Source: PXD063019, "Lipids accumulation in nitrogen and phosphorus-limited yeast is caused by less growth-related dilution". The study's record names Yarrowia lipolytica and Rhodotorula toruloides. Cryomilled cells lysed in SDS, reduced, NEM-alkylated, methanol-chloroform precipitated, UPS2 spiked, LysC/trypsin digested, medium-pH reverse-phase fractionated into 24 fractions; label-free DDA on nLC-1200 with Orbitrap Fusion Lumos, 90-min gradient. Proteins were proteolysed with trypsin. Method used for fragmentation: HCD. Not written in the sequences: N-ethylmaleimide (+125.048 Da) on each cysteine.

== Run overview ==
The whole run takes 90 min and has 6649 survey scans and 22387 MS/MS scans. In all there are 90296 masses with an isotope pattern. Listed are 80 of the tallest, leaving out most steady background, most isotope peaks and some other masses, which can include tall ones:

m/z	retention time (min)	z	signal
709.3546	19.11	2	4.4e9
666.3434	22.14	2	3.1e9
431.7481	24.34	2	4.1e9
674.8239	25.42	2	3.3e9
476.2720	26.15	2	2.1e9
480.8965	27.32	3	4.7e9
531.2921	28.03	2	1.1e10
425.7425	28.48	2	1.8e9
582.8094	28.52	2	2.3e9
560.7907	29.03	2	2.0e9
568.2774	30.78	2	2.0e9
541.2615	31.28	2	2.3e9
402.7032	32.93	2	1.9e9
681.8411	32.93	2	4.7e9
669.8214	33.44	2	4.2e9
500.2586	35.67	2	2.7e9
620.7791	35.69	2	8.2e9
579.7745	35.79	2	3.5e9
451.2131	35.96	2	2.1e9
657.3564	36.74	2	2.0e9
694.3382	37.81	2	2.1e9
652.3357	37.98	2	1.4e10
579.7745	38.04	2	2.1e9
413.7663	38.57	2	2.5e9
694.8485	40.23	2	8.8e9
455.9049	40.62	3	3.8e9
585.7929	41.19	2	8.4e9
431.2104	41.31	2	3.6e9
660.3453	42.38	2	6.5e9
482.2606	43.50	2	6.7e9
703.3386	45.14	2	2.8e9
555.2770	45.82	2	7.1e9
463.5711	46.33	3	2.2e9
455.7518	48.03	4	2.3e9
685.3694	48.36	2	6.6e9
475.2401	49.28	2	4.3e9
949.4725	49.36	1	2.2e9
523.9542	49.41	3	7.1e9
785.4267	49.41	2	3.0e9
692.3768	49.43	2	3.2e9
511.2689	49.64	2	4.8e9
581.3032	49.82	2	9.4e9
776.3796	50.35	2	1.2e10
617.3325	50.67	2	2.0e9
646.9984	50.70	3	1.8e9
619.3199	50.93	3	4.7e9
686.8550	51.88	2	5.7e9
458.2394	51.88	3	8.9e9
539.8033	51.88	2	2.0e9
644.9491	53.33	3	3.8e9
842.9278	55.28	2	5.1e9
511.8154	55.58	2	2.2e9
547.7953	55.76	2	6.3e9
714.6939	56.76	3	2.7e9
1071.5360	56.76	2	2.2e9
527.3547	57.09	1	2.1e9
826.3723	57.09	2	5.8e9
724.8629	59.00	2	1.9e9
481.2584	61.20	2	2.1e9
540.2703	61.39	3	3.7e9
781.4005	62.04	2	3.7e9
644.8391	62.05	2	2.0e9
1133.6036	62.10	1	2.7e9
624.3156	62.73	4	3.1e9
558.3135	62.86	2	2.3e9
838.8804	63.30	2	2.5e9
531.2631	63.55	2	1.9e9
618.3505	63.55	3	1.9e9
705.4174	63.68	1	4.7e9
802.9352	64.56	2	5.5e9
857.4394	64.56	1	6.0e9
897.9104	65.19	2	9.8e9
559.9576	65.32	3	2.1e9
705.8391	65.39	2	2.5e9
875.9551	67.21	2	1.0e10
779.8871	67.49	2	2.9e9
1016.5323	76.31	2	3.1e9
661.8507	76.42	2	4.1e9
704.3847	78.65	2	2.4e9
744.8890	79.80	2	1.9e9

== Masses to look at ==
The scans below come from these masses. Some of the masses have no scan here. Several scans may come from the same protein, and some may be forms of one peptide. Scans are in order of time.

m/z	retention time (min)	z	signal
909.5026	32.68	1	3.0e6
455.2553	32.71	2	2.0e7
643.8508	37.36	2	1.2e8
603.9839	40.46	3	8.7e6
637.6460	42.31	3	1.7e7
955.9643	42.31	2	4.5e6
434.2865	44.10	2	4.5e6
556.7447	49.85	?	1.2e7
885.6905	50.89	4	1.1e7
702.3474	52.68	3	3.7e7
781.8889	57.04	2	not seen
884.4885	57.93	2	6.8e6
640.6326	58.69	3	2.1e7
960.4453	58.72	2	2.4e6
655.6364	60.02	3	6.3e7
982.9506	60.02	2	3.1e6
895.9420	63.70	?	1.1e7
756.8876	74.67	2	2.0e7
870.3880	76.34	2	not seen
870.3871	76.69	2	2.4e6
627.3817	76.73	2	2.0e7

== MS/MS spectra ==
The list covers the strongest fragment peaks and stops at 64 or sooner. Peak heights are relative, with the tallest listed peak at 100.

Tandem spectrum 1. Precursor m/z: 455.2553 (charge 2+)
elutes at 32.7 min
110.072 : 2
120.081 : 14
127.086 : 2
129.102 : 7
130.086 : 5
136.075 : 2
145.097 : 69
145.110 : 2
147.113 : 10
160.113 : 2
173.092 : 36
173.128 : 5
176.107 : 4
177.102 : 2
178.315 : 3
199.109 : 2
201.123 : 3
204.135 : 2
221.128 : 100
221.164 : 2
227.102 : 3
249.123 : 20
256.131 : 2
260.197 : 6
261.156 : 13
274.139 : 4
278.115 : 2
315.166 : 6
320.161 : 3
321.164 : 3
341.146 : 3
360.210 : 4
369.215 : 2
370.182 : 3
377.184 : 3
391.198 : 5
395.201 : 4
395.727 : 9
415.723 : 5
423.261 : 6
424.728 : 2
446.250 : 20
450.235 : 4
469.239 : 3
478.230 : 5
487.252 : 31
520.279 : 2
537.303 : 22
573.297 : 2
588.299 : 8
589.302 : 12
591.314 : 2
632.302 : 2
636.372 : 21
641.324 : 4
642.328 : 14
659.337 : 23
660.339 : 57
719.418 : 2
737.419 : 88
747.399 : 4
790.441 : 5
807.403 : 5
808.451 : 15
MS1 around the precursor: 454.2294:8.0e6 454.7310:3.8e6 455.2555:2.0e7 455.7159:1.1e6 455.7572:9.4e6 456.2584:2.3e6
Leading candidate: TATVNYLK (prob. 99%)
Source protein: RHTO0S20e02102g1_1 (RHTO0S_20e02102g, A0A061BFQ1)
Labelled peaks: 129.102 (y1-H2O); 130.086 (y1-NH3); 136.075 (Y immonium); 145.097 (a2); 147.113 (y1); 173.092 (b2); 173.128 (internal-TV-CO); 201.123 (internal-TV); 256.131 (b3-H2O); 260.197 (y2); 274.139 (b3); 278.115 (internal-NY); 315.166 (internal-TVN); 360.210 (y6-H2O^2); 369.215 (y6^2); 377.184 (internal-VNY); 391.198 (internal-NYL); 395.727 (y7-H2O^2); 423.261 (y3); 446.250 (precursor-H2O^2); 469.239 (b5-H2O); 478.230 (internal-TVNY); 487.252 (b5); 520.279 (y4-NH3); 537.303 (y4); 632.302 (b6-H2O); 636.372 (y5); 737.419 (y6); 790.441 (y7-H2O); 808.451 (y7)

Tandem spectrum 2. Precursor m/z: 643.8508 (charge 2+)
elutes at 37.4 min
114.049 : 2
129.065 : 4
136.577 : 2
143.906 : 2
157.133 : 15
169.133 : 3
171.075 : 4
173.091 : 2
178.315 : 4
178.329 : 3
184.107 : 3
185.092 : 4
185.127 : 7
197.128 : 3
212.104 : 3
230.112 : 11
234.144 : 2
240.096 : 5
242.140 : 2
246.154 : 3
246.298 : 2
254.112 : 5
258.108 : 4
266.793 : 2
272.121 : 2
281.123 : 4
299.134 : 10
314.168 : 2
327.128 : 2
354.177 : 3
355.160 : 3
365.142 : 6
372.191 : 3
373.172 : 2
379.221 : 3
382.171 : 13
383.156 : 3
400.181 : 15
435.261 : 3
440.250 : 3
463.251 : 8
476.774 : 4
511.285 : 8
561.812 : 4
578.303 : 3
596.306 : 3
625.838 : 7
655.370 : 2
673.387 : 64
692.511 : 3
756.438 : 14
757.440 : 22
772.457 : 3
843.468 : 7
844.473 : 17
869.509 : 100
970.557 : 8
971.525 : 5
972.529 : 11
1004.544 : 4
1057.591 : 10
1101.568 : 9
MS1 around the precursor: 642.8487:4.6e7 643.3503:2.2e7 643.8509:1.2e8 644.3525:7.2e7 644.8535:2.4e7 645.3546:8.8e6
Leading candidate: GATSTPVPLTQSK (prob. 99%)
Source protein: Amine oxidase domain-containing protein (FGENESH: predicted gene_8.217, A0A0K3CMU5)
Labelled peaks: 129.065 (b2); 169.133 (internal-PV-CO); 173.091 (internal-AT); 197.128 (internal-PV); 212.104 (b3-H2O); 230.112 (b3); 234.144 (y2); 299.134 (b4-H2O); 400.181 (b5-H2O); 435.261 (y8^2); 440.250 (internal-PLTQ); 463.251 (y4); 476.774 (y9-H2O^2); 596.306 (b7-H2O); 655.370 (y6-H2O); 673.387 (y6); 772.457 (y7); 869.509 (y8); 970.557 (y9); 1057.591 (y10)
Probable second peptide in the scan: AIEQSPTQALAR, charge 2, m/z 642.85; its peaks: 185.127 (b2); 246.154 (y2); 314.168 (b3); 756.438 (y7); 843.468 (y8); 971.525 (y9)

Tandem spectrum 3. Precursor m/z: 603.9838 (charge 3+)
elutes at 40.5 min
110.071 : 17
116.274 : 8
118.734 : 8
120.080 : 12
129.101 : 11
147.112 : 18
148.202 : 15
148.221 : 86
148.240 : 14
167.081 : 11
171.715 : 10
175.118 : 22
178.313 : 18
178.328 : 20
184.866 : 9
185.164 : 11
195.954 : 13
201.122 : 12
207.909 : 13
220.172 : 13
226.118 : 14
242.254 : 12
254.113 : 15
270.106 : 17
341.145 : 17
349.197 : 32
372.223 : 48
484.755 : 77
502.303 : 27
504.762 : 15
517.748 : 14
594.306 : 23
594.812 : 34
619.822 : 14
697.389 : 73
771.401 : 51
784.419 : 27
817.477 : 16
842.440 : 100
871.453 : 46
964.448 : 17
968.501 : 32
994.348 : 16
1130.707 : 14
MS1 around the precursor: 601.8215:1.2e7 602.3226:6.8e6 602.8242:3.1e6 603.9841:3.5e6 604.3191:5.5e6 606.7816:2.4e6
Leading candidate: KPYLPGDAPSSPEVPQK (prob. 99%)
Source protein: RHTO0S20e02102g1_1 (RHTO0S_20e02102g, A0A061BFQ1)
Labelled peaks: 129.101 (y1-H2O); 147.112 (y1); 226.118 (internal-PQ); 270.106 (internal-PGD); 341.145 (internal-PGDA); 349.197 (y6^2); 372.223 (y3); 484.755 (y9^2); 502.303 (b4); 504.762 (b10-H2O^2); 697.389 (y6); 771.401 (b7); 784.419 (y7); 842.440 (b8); 871.453 (y8); 968.501 (y9)

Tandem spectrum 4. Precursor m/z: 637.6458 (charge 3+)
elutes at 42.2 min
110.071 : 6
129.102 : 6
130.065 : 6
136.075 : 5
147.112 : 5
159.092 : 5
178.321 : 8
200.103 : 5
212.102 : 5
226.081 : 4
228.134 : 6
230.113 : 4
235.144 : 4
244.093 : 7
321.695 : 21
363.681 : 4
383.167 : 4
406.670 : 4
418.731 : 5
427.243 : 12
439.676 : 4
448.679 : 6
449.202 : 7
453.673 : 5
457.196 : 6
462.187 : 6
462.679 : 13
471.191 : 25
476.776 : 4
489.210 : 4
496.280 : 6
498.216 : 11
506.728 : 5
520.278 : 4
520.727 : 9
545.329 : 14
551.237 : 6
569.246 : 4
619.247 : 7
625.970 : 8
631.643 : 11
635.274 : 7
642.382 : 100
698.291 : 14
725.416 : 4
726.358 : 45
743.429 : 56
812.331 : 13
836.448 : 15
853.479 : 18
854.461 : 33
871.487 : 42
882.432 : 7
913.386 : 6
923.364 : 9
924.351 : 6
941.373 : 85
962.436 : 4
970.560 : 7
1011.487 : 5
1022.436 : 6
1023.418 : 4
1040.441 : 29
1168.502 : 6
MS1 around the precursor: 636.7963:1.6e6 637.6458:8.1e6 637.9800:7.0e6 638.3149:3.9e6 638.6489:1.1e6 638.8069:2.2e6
Leading candidate: GTHSWENEVQTPPTVTK (prob. 99%)
Source protein: Autophagy-related protein 27 (FGENESH: predicted gene_3.329, A0A0K3CBK5)
Labelled peaks: 110.071 (H immonium); 129.102 (y1-H2O); 147.112 (y1); 159.092 (W immonium); 212.102 (internal-QT-H2O); 226.081 (internal-EN-H2O); 228.134 (internal-VQ); 230.113 (internal-QT); 244.093 (internal-EN); 321.695 (y6^2); 383.167 (b4); 406.670 (b7^2); 427.243 (y8-H2O^2); 462.187 (b8-H2O^2); 462.679 (b8-NH3^2); 471.191 (b8^2); 476.776 (y9-H2O^2); 496.280 (internal-PPTVT); 520.727 (b9^2); 545.329 (y5); 551.237 (b5-H2O); 569.246 (b5); 631.643 (precursor-H2O^3); 635.274 (b11^2); 642.382 (y6); 698.291 (b6); 725.416 (y7-H2O); 743.429 (y7); 812.331 (b7); 853.479 (y8-H2O); 854.461 (y8-NH3); 871.487 (y8); 923.364 (b8-H2O); 924.351 (b8-NH3); 941.373 (b8); 970.560 (y9); 1022.436 (b9-H2O); 1023.418 (b9-NH3); 1040.441 (b9); 1168.502 (b10)

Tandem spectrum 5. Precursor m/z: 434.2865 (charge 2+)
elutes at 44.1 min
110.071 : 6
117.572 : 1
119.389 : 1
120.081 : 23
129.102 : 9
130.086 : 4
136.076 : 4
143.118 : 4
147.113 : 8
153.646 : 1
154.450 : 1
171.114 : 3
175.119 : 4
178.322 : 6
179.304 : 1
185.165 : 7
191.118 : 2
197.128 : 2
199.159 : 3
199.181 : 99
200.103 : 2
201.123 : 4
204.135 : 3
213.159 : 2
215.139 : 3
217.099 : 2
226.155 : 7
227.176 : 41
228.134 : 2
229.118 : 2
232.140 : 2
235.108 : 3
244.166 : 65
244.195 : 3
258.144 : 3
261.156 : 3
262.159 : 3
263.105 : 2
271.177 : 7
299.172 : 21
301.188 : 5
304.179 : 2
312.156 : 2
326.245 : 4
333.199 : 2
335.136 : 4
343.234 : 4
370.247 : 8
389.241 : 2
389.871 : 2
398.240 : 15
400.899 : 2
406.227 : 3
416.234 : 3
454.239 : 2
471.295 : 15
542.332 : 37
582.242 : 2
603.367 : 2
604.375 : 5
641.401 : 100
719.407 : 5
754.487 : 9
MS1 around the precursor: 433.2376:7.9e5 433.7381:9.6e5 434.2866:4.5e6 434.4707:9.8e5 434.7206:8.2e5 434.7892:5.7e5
Leading candidate: LIVAGAVPK (prob. 99%)
Source protein: RHTO0S20e02102g1_1 (RHTO0S_20e02102g, A0A061BFQ1)
Labelled peaks: 129.102 (y1-H2O); 130.086 (y1-NH3); 143.118 (internal-VA-CO); 147.113 (y1); 171.114 (internal-VA); 185.165 (internal-IV-CO); 197.128 (internal-VP); 199.181 (a2); 200.103 (internal-AGA); 213.159 (internal-IV); 226.155 (y2-H2O); 227.176 (b2); 228.134 (internal-VAG); 244.166 (y2); 299.172 (internal-VAGA); 326.245 (b3); 343.234 (y3); 471.295 (y5); 542.332 (y6); 641.401 (y7); 754.487 (y8)

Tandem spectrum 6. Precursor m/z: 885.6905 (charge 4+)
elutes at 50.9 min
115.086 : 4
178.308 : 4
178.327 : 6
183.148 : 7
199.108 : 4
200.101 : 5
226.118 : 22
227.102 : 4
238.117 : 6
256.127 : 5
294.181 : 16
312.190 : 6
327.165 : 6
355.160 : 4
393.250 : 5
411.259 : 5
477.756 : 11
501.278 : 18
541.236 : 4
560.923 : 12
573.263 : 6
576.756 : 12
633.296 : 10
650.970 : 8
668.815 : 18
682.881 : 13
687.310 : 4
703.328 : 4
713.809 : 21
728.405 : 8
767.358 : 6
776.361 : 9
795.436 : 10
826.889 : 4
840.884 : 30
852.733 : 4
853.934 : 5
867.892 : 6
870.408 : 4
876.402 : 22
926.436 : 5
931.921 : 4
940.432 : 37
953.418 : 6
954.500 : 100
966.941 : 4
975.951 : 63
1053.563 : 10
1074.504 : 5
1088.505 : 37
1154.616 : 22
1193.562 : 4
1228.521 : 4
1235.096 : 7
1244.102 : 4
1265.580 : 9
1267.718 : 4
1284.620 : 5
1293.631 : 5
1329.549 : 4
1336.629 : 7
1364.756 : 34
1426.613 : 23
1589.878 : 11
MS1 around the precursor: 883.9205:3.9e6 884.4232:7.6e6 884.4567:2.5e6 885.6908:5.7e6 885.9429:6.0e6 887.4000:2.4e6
Leading candidate: RTEADNHEQALASQEAQAPQPITVPEQVPQTR (prob. 99%)
Source protein: BY PROTMAP: gi|472585696|gb|EMS23247.1| pH signal transduction protein [Rhodosporidium toruloides NP11] gi|647400617|emb|CDR46256.1| RHTO0S12e02124g1_1 [Rhodosporidium toruloides] (FGENESH: predicted gene_14.190, A0A0K3CMB2)
Labelled peaks: 199.108 (internal-PE-CO); 200.101 (internal-QA); 226.118 (internal-PQ); 227.102 (internal-PE); 294.181 (internal-PIT-H2O); 312.190 (internal-PIT); 327.165 (internal-PQT); 355.160 (internal-PEQ); 411.259 (internal-PITV); 477.756 (y8^2); 501.278 (y4); 541.236 (b9^2); 560.923 (b15^3); 573.263 (b5); 576.756 (b10^2); 633.296 (b11^2); 650.970 (b18^3); 668.815 (b12^2); 682.881 (y12^2); 687.310 (b6); 703.328 (b13-H2O^2); 728.405 (y6); 767.358 (b14-H2O^2); 776.361 (b14^2); 795.436 (y14^2); 840.884 (b15^2); 867.892 (b16-NH3^2); 876.402 (b16^2); 931.921 (b17-NH3^2); 940.432 (b17^2); 953.418 (b8); 954.500 (y8); 966.941 (b18-H2O^2); 975.951 (b18^2); 1053.563 (y9); 1088.505 (b20^2); 1154.616 (y10); 1193.562 (b22^2); 1235.096 (b23-H2O^2); 1244.102 (b23^2); 1265.580 (b11); 1284.620 (b24-H2O^2); 1293.631 (b24^2); 1336.629 (b12); 1364.756 (y12); 1589.878 (y14)

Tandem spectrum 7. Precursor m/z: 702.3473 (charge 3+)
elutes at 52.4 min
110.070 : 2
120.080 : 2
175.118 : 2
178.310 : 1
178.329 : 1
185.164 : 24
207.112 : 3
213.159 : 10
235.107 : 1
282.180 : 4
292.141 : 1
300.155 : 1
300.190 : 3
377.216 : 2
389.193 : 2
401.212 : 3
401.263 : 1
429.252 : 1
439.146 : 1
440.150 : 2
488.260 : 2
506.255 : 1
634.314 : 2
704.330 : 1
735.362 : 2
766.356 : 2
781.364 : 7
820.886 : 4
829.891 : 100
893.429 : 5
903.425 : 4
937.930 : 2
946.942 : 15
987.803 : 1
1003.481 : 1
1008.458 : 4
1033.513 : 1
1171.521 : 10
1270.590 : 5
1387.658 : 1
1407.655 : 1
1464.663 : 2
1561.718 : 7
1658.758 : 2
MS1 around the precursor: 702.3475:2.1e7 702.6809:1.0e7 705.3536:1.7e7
Leading candidate: VISFPPGHVYDSATQETTR (prob. 99%)
Source protein: asparagine synthase (glutamine-hydrolyzing) (AAT19DRAFT_15137, A0A2T0A6F3)
Labelled peaks: 110.070 (H immonium); 120.080 (F immonium); 175.118 (y1); 185.164 (a2); 207.112 (internal-SF-CO); 213.159 (b2); 235.107 (internal-SF); 282.180 (b3-H2O); 292.141 (internal-PGH); 300.190 (b3); 377.216 (y3); 389.193 (internal-PPGH); 429.252 (b4-H2O); 488.260 (internal-PPGHV); 506.255 (y4); 634.314 (y5); 704.330 (y12^2); 735.362 (y6); 781.364 (y14^2); 820.886 (y15-H2O^2); 829.891 (y15^2); 893.429 (y8); 903.425 (y16^2); 937.930 (y17-H2O^2); 946.942 (y17^2); 1003.481 (y18^2); 1008.458 (y9); 1171.521 (y10); 1270.590 (y11); 1407.655 (y12); 1464.663 (y13); 1561.718 (y14); 1658.758 (y15)

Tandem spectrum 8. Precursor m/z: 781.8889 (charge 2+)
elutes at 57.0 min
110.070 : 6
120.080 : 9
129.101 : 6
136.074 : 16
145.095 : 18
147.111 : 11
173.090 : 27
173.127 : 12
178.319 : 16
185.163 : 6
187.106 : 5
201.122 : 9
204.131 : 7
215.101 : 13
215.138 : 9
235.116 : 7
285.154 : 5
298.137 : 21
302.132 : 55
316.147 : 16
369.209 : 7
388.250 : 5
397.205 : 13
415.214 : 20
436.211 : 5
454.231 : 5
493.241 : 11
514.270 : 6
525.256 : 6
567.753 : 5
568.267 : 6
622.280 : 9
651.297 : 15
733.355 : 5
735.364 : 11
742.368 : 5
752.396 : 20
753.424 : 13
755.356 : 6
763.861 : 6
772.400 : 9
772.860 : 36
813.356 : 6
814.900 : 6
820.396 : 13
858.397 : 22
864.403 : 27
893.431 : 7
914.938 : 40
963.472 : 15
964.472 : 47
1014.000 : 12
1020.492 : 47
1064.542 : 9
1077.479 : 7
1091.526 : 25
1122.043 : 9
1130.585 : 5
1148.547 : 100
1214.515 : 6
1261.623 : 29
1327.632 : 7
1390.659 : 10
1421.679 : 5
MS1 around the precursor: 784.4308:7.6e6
Leading candidate: TAEIGAGVELEGMSAK (prob. 99%)
Source protein: Amine oxidase domain-containing protein (FGENESH: predicted gene_8.217, A0A0K3CMU5)
Labelled peaks: 129.101 (y1-H2O); 145.095 (a2); 147.111 (y1); 173.090 (b2); 201.122 (y2-NH3); 285.154 (internal-GAGV); 302.132 (b3); 397.205 (b4-H2O); 415.214 (b4); 493.241 (y5); 525.256 (b6-H2O); 622.280 (y6); 735.364 (y7); 864.403 (y8); 963.472 (y9); 1020.492 (y10); 1091.526 (y11); 1148.547 (y12); 1261.623 (y13)

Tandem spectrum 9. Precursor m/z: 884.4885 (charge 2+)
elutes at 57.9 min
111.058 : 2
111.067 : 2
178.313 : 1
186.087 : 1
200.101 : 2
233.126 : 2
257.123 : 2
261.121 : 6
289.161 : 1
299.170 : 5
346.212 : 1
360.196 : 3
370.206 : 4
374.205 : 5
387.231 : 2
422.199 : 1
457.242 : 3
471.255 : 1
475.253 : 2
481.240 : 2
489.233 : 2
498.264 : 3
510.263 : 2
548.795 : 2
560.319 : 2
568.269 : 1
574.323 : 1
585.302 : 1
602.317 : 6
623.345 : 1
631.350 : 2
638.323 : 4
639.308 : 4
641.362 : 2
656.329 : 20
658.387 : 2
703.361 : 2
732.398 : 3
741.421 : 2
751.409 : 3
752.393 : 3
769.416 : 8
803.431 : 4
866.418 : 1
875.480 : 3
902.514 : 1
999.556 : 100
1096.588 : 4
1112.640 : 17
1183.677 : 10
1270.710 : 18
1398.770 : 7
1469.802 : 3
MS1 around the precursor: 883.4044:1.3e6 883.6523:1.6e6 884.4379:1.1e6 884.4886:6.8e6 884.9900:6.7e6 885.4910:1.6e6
Leading candidate: LGQAQSAIPVATASIAGGR (prob. 99%)
Source protein: Proteophosphoglycan ppg4 (AAT19DRAFT_8665, A0A2T0AHV2)
Labelled peaks: 186.087 (internal-GQ); 200.101 (internal-QA); 257.123 (internal-GQA); 289.161 (y3); 299.170 (b3); 360.196 (y4); 370.206 (b4); 481.240 (b5-NH3); 498.264 (b5); 560.319 (y6); 568.269 (b6-NH3); 585.302 (b6); 631.350 (y7); 638.323 (b7-H2O); 639.308 (b7-NH3); 656.329 (b7); 732.398 (y8); 741.421 (a8); 751.409 (b8-H2O); 752.393 (b8-NH3); 769.416 (b8); 803.431 (y9); 875.480 (precursor-H2O^2); 902.514 (y10); 999.556 (y11); 1112.640 (y12); 1183.677 (y13); 1270.710 (y14); 1398.770 (y15); 1469.802 (y16)

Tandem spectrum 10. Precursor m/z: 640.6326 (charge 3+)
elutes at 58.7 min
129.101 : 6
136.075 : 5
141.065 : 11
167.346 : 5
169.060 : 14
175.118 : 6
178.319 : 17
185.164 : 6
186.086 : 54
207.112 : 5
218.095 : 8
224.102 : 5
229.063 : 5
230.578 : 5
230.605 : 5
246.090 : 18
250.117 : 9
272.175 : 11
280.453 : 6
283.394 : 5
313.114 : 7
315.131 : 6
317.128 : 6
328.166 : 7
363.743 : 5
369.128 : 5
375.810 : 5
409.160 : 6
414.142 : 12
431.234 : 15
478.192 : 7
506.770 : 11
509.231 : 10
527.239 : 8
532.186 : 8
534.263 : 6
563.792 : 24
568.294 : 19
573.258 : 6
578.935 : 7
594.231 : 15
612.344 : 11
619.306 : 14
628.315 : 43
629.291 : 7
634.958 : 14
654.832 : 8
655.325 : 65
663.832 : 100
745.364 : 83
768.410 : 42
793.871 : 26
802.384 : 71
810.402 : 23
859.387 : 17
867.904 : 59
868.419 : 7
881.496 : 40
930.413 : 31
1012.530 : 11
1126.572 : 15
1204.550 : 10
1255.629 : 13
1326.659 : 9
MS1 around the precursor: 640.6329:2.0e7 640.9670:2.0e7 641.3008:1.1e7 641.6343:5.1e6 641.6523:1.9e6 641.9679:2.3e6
Leading candidate: ANMNYAENMLLSHANAR (prob. 99%)
Source protein: BY PROTMAP: gi|472587676|gb|EMS25172.1| acetoacetate-CoA synthase [Rhodosporidium toruloides NP11] gi|647398732|emb|CDR42925.1| RHTO0S07e05556g1_1 [Rhodosporidium toruloides] (FGENESH: predicted gene_7.163, A0A0K3CH44)
Labelled peaks: 136.075 (Y immonium); 169.060 (b2-NH3); 175.118 (y1); 186.086 (b2); 218.095 (internal-NM-CO); 246.090 (internal-NM); 315.131 (internal-AEN); 317.128 (b3); 328.166 (y6^2); 414.142 (b4-NH3); 431.234 (y4); 478.192 (internal-NYAE); 506.770 (y9^2); 563.792 (y10^2); 568.294 (y5); 578.935 (y15^3); 594.231 (b5); 619.306 (y11-H2O^2); 628.315 (y11^2); 634.958 (precursor-NH3^3); 654.832 (y12-H2O^2); 655.325 (y6); 663.832 (y12^2); 745.364 (y13^2); 768.410 (y7); 793.871 (y14-NH3^2); 802.384 (y14^2); 859.387 (y15-NH3^2); 867.904 (y15^2); 881.496 (y8); 1012.530 (y9); 1126.572 (y10); 1255.629 (y11); 1326.659 (y12)

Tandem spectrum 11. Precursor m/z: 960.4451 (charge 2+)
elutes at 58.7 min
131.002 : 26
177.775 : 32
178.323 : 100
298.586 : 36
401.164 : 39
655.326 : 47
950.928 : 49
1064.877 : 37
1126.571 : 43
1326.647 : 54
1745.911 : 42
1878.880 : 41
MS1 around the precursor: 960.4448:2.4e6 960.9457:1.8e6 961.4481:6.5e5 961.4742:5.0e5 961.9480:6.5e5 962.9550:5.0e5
The same neutral mass as scan 10, in a different charge state and at about the same time. The peaks in common include scan 10's y6, y10 and y12.
Leading candidate: ANMNYAENMLLSHANAR (prob. 60%)
Source protein: BY PROTMAP: gi|472587676|gb|EMS25172.1| acetoacetate-CoA synthase [Rhodosporidium toruloides NP11] gi|647398732|emb|CDR42925.1| RHTO0S07e05556g1_1 [Rhodosporidium toruloides] (FGENESH: predicted gene_7.163, A0A0K3CH44), if the peptide is right
Labelled peaks: 655.326 (y6); 1126.571 (y10); 1326.647 (y12)

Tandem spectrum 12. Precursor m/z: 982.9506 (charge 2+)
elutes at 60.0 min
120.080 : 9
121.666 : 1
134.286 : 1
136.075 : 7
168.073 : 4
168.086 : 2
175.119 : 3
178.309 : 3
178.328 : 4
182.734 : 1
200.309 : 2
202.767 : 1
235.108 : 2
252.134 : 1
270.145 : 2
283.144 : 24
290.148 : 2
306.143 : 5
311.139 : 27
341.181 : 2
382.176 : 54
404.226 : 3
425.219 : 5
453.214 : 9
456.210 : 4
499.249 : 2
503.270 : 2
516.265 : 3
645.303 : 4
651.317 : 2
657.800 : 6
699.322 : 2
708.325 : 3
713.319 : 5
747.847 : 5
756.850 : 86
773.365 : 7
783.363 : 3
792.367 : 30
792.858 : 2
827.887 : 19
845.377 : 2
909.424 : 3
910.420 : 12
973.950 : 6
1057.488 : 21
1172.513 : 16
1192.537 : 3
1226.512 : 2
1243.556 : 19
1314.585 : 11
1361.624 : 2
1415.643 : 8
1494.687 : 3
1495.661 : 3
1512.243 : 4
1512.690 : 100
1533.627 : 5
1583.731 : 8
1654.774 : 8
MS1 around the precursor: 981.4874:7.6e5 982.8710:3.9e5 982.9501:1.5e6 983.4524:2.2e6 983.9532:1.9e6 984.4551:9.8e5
Leading candidate: FYAAPTAADFHQECIR (prob. 99%)
Source protein: asparagine synthase (glutamine-hydrolyzing) (AAT19DRAFT_15137, A0A2T0A6F3)
Labelled peaks: 120.080 (F immonium); 136.075 (Y immonium); 175.119 (y1); 235.108 (internal-YA); 252.134 (internal-APT-H2O); 270.145 (internal-APT); 283.144 (a2); 306.143 (internal-YAA); 311.139 (b2); 341.181 (internal-AAPT); 382.176 (b3); 425.219 (a4); 453.214 (b4); 456.210 (internal-PTAAD); 516.265 (y3); 645.303 (y4); 651.317 (b6); 657.800 (y10^2); 699.322 (y11-H2O^2); 708.325 (y11^2); 747.847 (y12-H2O^2); 756.850 (y12^2); 773.365 (y5); 783.363 (y13-H2O^2); 792.367 (y13^2); 827.887 (y14^2); 909.424 (y15^2); 910.420 (y6); 973.950 (precursor-H2O^2); 1057.488 (y7); 1172.513 (y8); 1192.537 (b11); 1243.556 (y9); 1314.585 (y10); 1415.643 (y11); 1494.687 (y12-H2O); 1495.661 (y12-NH3); 1512.690 (y12); 1583.731 (y13); 1654.774 (y14)

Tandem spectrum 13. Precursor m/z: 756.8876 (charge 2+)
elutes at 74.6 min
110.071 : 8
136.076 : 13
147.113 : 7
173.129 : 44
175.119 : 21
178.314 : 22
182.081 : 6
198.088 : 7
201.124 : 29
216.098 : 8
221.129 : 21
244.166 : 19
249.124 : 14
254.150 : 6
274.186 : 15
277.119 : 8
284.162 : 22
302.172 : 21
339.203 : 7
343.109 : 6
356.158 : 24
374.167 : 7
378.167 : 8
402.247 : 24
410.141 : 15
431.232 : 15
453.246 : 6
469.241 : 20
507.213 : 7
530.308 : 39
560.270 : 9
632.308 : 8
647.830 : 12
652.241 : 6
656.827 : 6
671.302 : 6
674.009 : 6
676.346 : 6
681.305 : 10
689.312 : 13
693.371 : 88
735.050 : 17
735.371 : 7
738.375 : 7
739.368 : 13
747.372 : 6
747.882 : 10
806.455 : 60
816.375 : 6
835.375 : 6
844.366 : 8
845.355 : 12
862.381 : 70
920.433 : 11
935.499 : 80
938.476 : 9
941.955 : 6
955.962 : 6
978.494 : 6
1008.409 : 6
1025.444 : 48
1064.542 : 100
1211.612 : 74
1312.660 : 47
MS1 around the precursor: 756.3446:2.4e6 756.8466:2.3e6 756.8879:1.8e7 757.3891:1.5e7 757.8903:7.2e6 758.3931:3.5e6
Leading candidate: SLTFEELYQQVR (prob. 99%)
Source protein: BY PROTMAP: gi|472587676|gb|EMS25172.1| acetoacetate-CoA synthase [Rhodosporidium toruloides NP11] gi|647398732|emb|CDR42925.1| RHTO0S07e05556g1_1 [Rhodosporidium toruloides] (FGENESH: predicted gene_7.163, A0A0K3CH44)
Labelled peaks: 136.076 (Y immonium); 173.129 (a2); 175.119 (y1); 201.124 (b2); 221.129 (internal-TF-CO); 249.124 (internal-TF); 274.186 (y2); 277.119 (internal-FE); 284.162 (b3-H2O); 302.172 (b3); 378.167 (internal-TFE); 402.247 (y3); 431.232 (b4-H2O); 507.213 (internal-TFEE); 530.308 (y4); 560.270 (b5-H2O); 647.830 (y10-H2O^2); 656.827 (y10^2); 676.346 (y5-NH3); 689.312 (b6-H2O); 693.371 (y5); 747.882 (precursor-H2O^2); 806.455 (y6); 935.499 (y7); 1064.542 (y8); 1211.612 (y9); 1312.660 (y10)

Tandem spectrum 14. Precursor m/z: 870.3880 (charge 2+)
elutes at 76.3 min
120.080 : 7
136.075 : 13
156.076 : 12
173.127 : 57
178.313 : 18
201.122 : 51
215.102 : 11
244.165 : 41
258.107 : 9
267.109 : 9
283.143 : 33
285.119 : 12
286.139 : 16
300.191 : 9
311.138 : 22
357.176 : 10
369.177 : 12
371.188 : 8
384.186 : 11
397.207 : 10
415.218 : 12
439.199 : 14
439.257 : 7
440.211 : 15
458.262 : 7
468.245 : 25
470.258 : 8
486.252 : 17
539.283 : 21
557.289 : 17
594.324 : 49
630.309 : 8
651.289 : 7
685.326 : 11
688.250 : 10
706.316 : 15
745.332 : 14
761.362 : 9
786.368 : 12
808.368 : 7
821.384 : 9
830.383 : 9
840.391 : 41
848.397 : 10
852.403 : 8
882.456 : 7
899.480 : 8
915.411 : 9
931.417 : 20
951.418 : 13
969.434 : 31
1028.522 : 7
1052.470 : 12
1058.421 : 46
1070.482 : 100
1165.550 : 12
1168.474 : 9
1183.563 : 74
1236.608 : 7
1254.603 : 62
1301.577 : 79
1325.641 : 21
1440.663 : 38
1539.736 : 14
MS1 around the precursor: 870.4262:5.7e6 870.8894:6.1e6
Leading candidate: YFQPSWWDGDVDPK (prob. 99%)
Source protein: asparagine synthase (glutamine-hydrolyzing) (AAT19DRAFT_15137, A0A2T0A6F3) (or a close relative)
Labelled peaks: 120.080 (F immonium); 136.075 (Y immonium); 244.165 (y2); 283.143 (a2); 311.138 (b2); 439.199 (b3); 458.262 (y4); 630.309 (y6); 651.289 (y11^2); 706.316 (y12-H2O^2); 745.332 (y7); 931.417 (y8); 1301.577 (y11)

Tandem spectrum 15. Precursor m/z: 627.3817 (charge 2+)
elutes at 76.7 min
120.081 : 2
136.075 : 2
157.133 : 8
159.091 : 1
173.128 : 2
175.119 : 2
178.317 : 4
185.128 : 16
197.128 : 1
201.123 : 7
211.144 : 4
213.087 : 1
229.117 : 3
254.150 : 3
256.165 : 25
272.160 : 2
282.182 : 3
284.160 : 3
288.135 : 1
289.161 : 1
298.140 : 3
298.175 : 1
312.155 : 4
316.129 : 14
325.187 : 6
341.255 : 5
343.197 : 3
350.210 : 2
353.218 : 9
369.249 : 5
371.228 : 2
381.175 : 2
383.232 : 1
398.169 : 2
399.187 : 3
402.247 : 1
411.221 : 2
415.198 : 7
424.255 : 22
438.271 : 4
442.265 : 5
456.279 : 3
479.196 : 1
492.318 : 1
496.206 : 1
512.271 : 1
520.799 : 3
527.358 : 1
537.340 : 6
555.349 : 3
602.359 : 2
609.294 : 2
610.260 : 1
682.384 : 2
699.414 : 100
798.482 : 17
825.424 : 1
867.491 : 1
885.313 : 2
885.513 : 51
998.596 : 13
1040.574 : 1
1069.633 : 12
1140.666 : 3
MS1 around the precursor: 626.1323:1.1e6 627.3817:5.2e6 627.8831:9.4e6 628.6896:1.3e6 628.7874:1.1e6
Leading candidate: LAALSVPSLLNR (prob. 99%)
Source protein: RHTO0S20e02102g1_1 (RHTO0S_20e02102g, A0A061BFQ1)
Labelled peaks: 157.133 (a2); 173.128 (internal-LS-CO); 175.119 (y1); 185.128 (b2); 197.128 (internal-VP); 201.123 (internal-LS); 254.150 (internal-ALS-H2O); 256.165 (b3); 272.160 (internal-ALS); 284.160 (internal-SVP); 289.161 (y2); 298.175 (internal-PSL); 341.255 (a4); 343.197 (internal-AALS); 350.210 (y6^2); 369.249 (b4); 371.228 (internal-ALSV); 402.247 (y3); 438.271 (b5-H2O); 456.279 (b5); 527.358 (a6); 537.340 (b6-H2O); 555.349 (b6); 602.359 (y5); 682.384 (y6-NH3); 699.414 (y6); 798.482 (y7); 885.513 (y8); 998.596 (y9); 1069.633 (y10); 1140.666 (y11)

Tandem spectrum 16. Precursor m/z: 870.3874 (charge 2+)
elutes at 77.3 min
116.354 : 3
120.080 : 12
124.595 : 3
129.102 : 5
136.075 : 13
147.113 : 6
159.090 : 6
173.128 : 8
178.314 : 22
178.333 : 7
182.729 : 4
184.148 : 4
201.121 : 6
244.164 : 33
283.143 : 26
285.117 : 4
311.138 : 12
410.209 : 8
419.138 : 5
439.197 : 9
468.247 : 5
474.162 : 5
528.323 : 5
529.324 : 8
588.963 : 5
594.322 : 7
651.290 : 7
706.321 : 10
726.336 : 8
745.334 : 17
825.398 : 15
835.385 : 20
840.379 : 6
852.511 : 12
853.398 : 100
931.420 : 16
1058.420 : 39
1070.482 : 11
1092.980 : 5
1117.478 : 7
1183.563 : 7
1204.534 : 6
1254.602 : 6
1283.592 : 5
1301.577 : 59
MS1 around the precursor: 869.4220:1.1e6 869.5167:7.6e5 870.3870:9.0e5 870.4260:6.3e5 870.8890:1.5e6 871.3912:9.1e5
Same precursor as scan 14. Recurring here: scan 14's b2, b3, y2, y7, y8, y11 and y11^2.
Leading candidate: YFQPSWWDGDVDPK (prob. 99%)
Source protein: asparagine synthase (glutamine-hydrolyzing) (AAT19DRAFT_15137, A0A2T0A6F3) (or a close relative)
Labelled peaks: 120.080 (F immonium); 129.102 (y1-H2O); 136.075 (Y immonium); 147.113 (y1); 159.090 (W immonium); 244.164 (y2); 283.143 (a2); 311.138 (b2); 439.197 (b3); 474.162 (internal-WDGD); 651.290 (y11^2); 706.321 (y12-H2O^2); 745.334 (y7); 931.420 (y8); 1117.478 (y9); 1204.534 (y10); 1301.577 (y11)

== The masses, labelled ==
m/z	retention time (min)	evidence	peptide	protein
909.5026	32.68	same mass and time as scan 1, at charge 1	TATVNYLK	RHTO0S20e02102g1_1 (A0A061BFQ1)
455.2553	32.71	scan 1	TATVNYLK	RHTO0S20e02102g1_1 (A0A061BFQ1)
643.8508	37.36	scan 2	GATSTPVPLTQSK	Amine oxidase domain-containing protein (A0A0K3CMU5)
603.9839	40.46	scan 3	KPYLPGDAPSSPEVPQK	RHTO0S20e02102g1_1 (A0A061BFQ1)
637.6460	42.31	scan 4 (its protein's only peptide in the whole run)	GTHSWENEVQTPPTVTK	Autophagy-related protein 27 (A0A0K3CBK5) (rests on one peptide)
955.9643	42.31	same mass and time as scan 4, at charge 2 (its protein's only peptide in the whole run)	GTHSWENEVQTPPTVTK	Autophagy-related protein 27 (A0A0K3CBK5) (rests on one peptide)
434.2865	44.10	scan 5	LIVAGAVPK	RHTO0S20e02102g1_1 (A0A061BFQ1)
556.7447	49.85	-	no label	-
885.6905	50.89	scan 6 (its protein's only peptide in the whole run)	RTEADNHEQALASQEAQAPQPITVPEQVPQTR	BY PROTMAP: gi|472585696|gb|EMS23247.1| pH signal transduction protein [Rhodosporidium toruloides NP11] gi|647400617|emb|CDR46256.1| RHTO0S12e02124g1_1 [Rhodosporidium toruloides] (A0A0K3CMB2) (rests on one peptide)
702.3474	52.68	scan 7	VISFPPGHVYDSATQETTR	asparagine synthase (glutamine-hydrolyzing) (A0A2T0A6F3)
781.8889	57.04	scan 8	TAEIGAGVELEGMSAK	Amine oxidase domain-containing protein (A0A0K3CMU5)
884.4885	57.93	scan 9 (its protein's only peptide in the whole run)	LGQAQSAIPVATASIAGGR	Proteophosphoglycan ppg4 (A0A2T0AHV2) (rests on one peptide)
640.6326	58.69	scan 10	ANMNYAENMLLSHANAR	BY PROTMAP: gi|472587676|gb|EMS25172.1| acetoacetate-CoA synthase [Rhodosporidium toruloides NP11] gi|647398732|emb|CDR42925.1| RHTO0S07e05556g1_1 [Rhodosporidium toruloides] (A0A0K3CH44)
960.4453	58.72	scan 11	ANMNYAENMLLSHANAR (uncertain)	BY PROTMAP: gi|472587676|gb|EMS25172.1| acetoacetate-CoA synthase [Rhodosporidium toruloides NP11] gi|647398732|emb|CDR42925.1| RHTO0S07e05556g1_1 [Rhodosporidium toruloides] (A0A0K3CH44), if the peptide is right
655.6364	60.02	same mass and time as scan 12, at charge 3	FYAAPTAADFHQECIR	asparagine synthase (glutamine-hydrolyzing) (A0A2T0A6F3)
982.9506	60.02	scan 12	FYAAPTAADFHQECIR	asparagine synthase (glutamine-hydrolyzing) (A0A2T0A6F3)
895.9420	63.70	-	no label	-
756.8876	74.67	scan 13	SLTFEELYQQVR	BY PROTMAP: gi|472587676|gb|EMS25172.1| acetoacetate-CoA synthase [Rhodosporidium toruloides NP11] gi|647398732|emb|CDR42925.1| RHTO0S07e05556g1_1 [Rhodosporidium toruloides] (A0A0K3CH44)
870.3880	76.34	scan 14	YFQPSWWDGDVDPK	asparagine synthase (glutamine-hydrolyzing) (A0A2T0A6F3) (or a close relative)
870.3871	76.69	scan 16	YFQPSWWDGDVDPK	asparagine synthase (glutamine-hydrolyzing) (A0A2T0A6F3) (or a close relative)
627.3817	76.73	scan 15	LAALSVPSLLNR	RHTO0S20e02102g1_1 (A0A061BFQ1)

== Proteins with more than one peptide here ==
- Scans 1, 3, 5 and 15: 4 peptides of RHTO0S20e02102g1_1 (RHTO0S_20e02102g, A0A061BFQ1). These scans cover residues 84-92, 228-244, 1634-1641 and 1805-1816 of its 1993 residues.
- Scans 2 and 8: 2 peptides of Amine oxidase domain-containing protein (FGENESH: predicted gene_8.217, A0A0K3CMU5). These scans cover residues 165-180 and 409-421 of its 492 residues.
- Scans 7, 12, 14 and 16: 3 peptides of asparagine synthase (glutamine-hydrolyzing) (AAT19DRAFT_15137, A0A2T0A6F3). These scans cover residues 177-209 and 399-414 of its 605 residues. 1 of the peptides could also come from a close relative.
- Scans 10 and 13: 2 peptides of BY PROTMAP: gi|472587676|gb|EMS25172.1| acetoacetate-CoA synthase [Rhodosporidium toruloides NP11] gi|647398732|emb|CDR42925.1| RHTO0S07e05556g1_1 [Rhodosporidium toruloides] (FGENESH: predicted gene_7.163, A0A0K3CH44). These scans cover residues 90-106 and 133-144 of its 695 residues. Scan 11 may belong here too.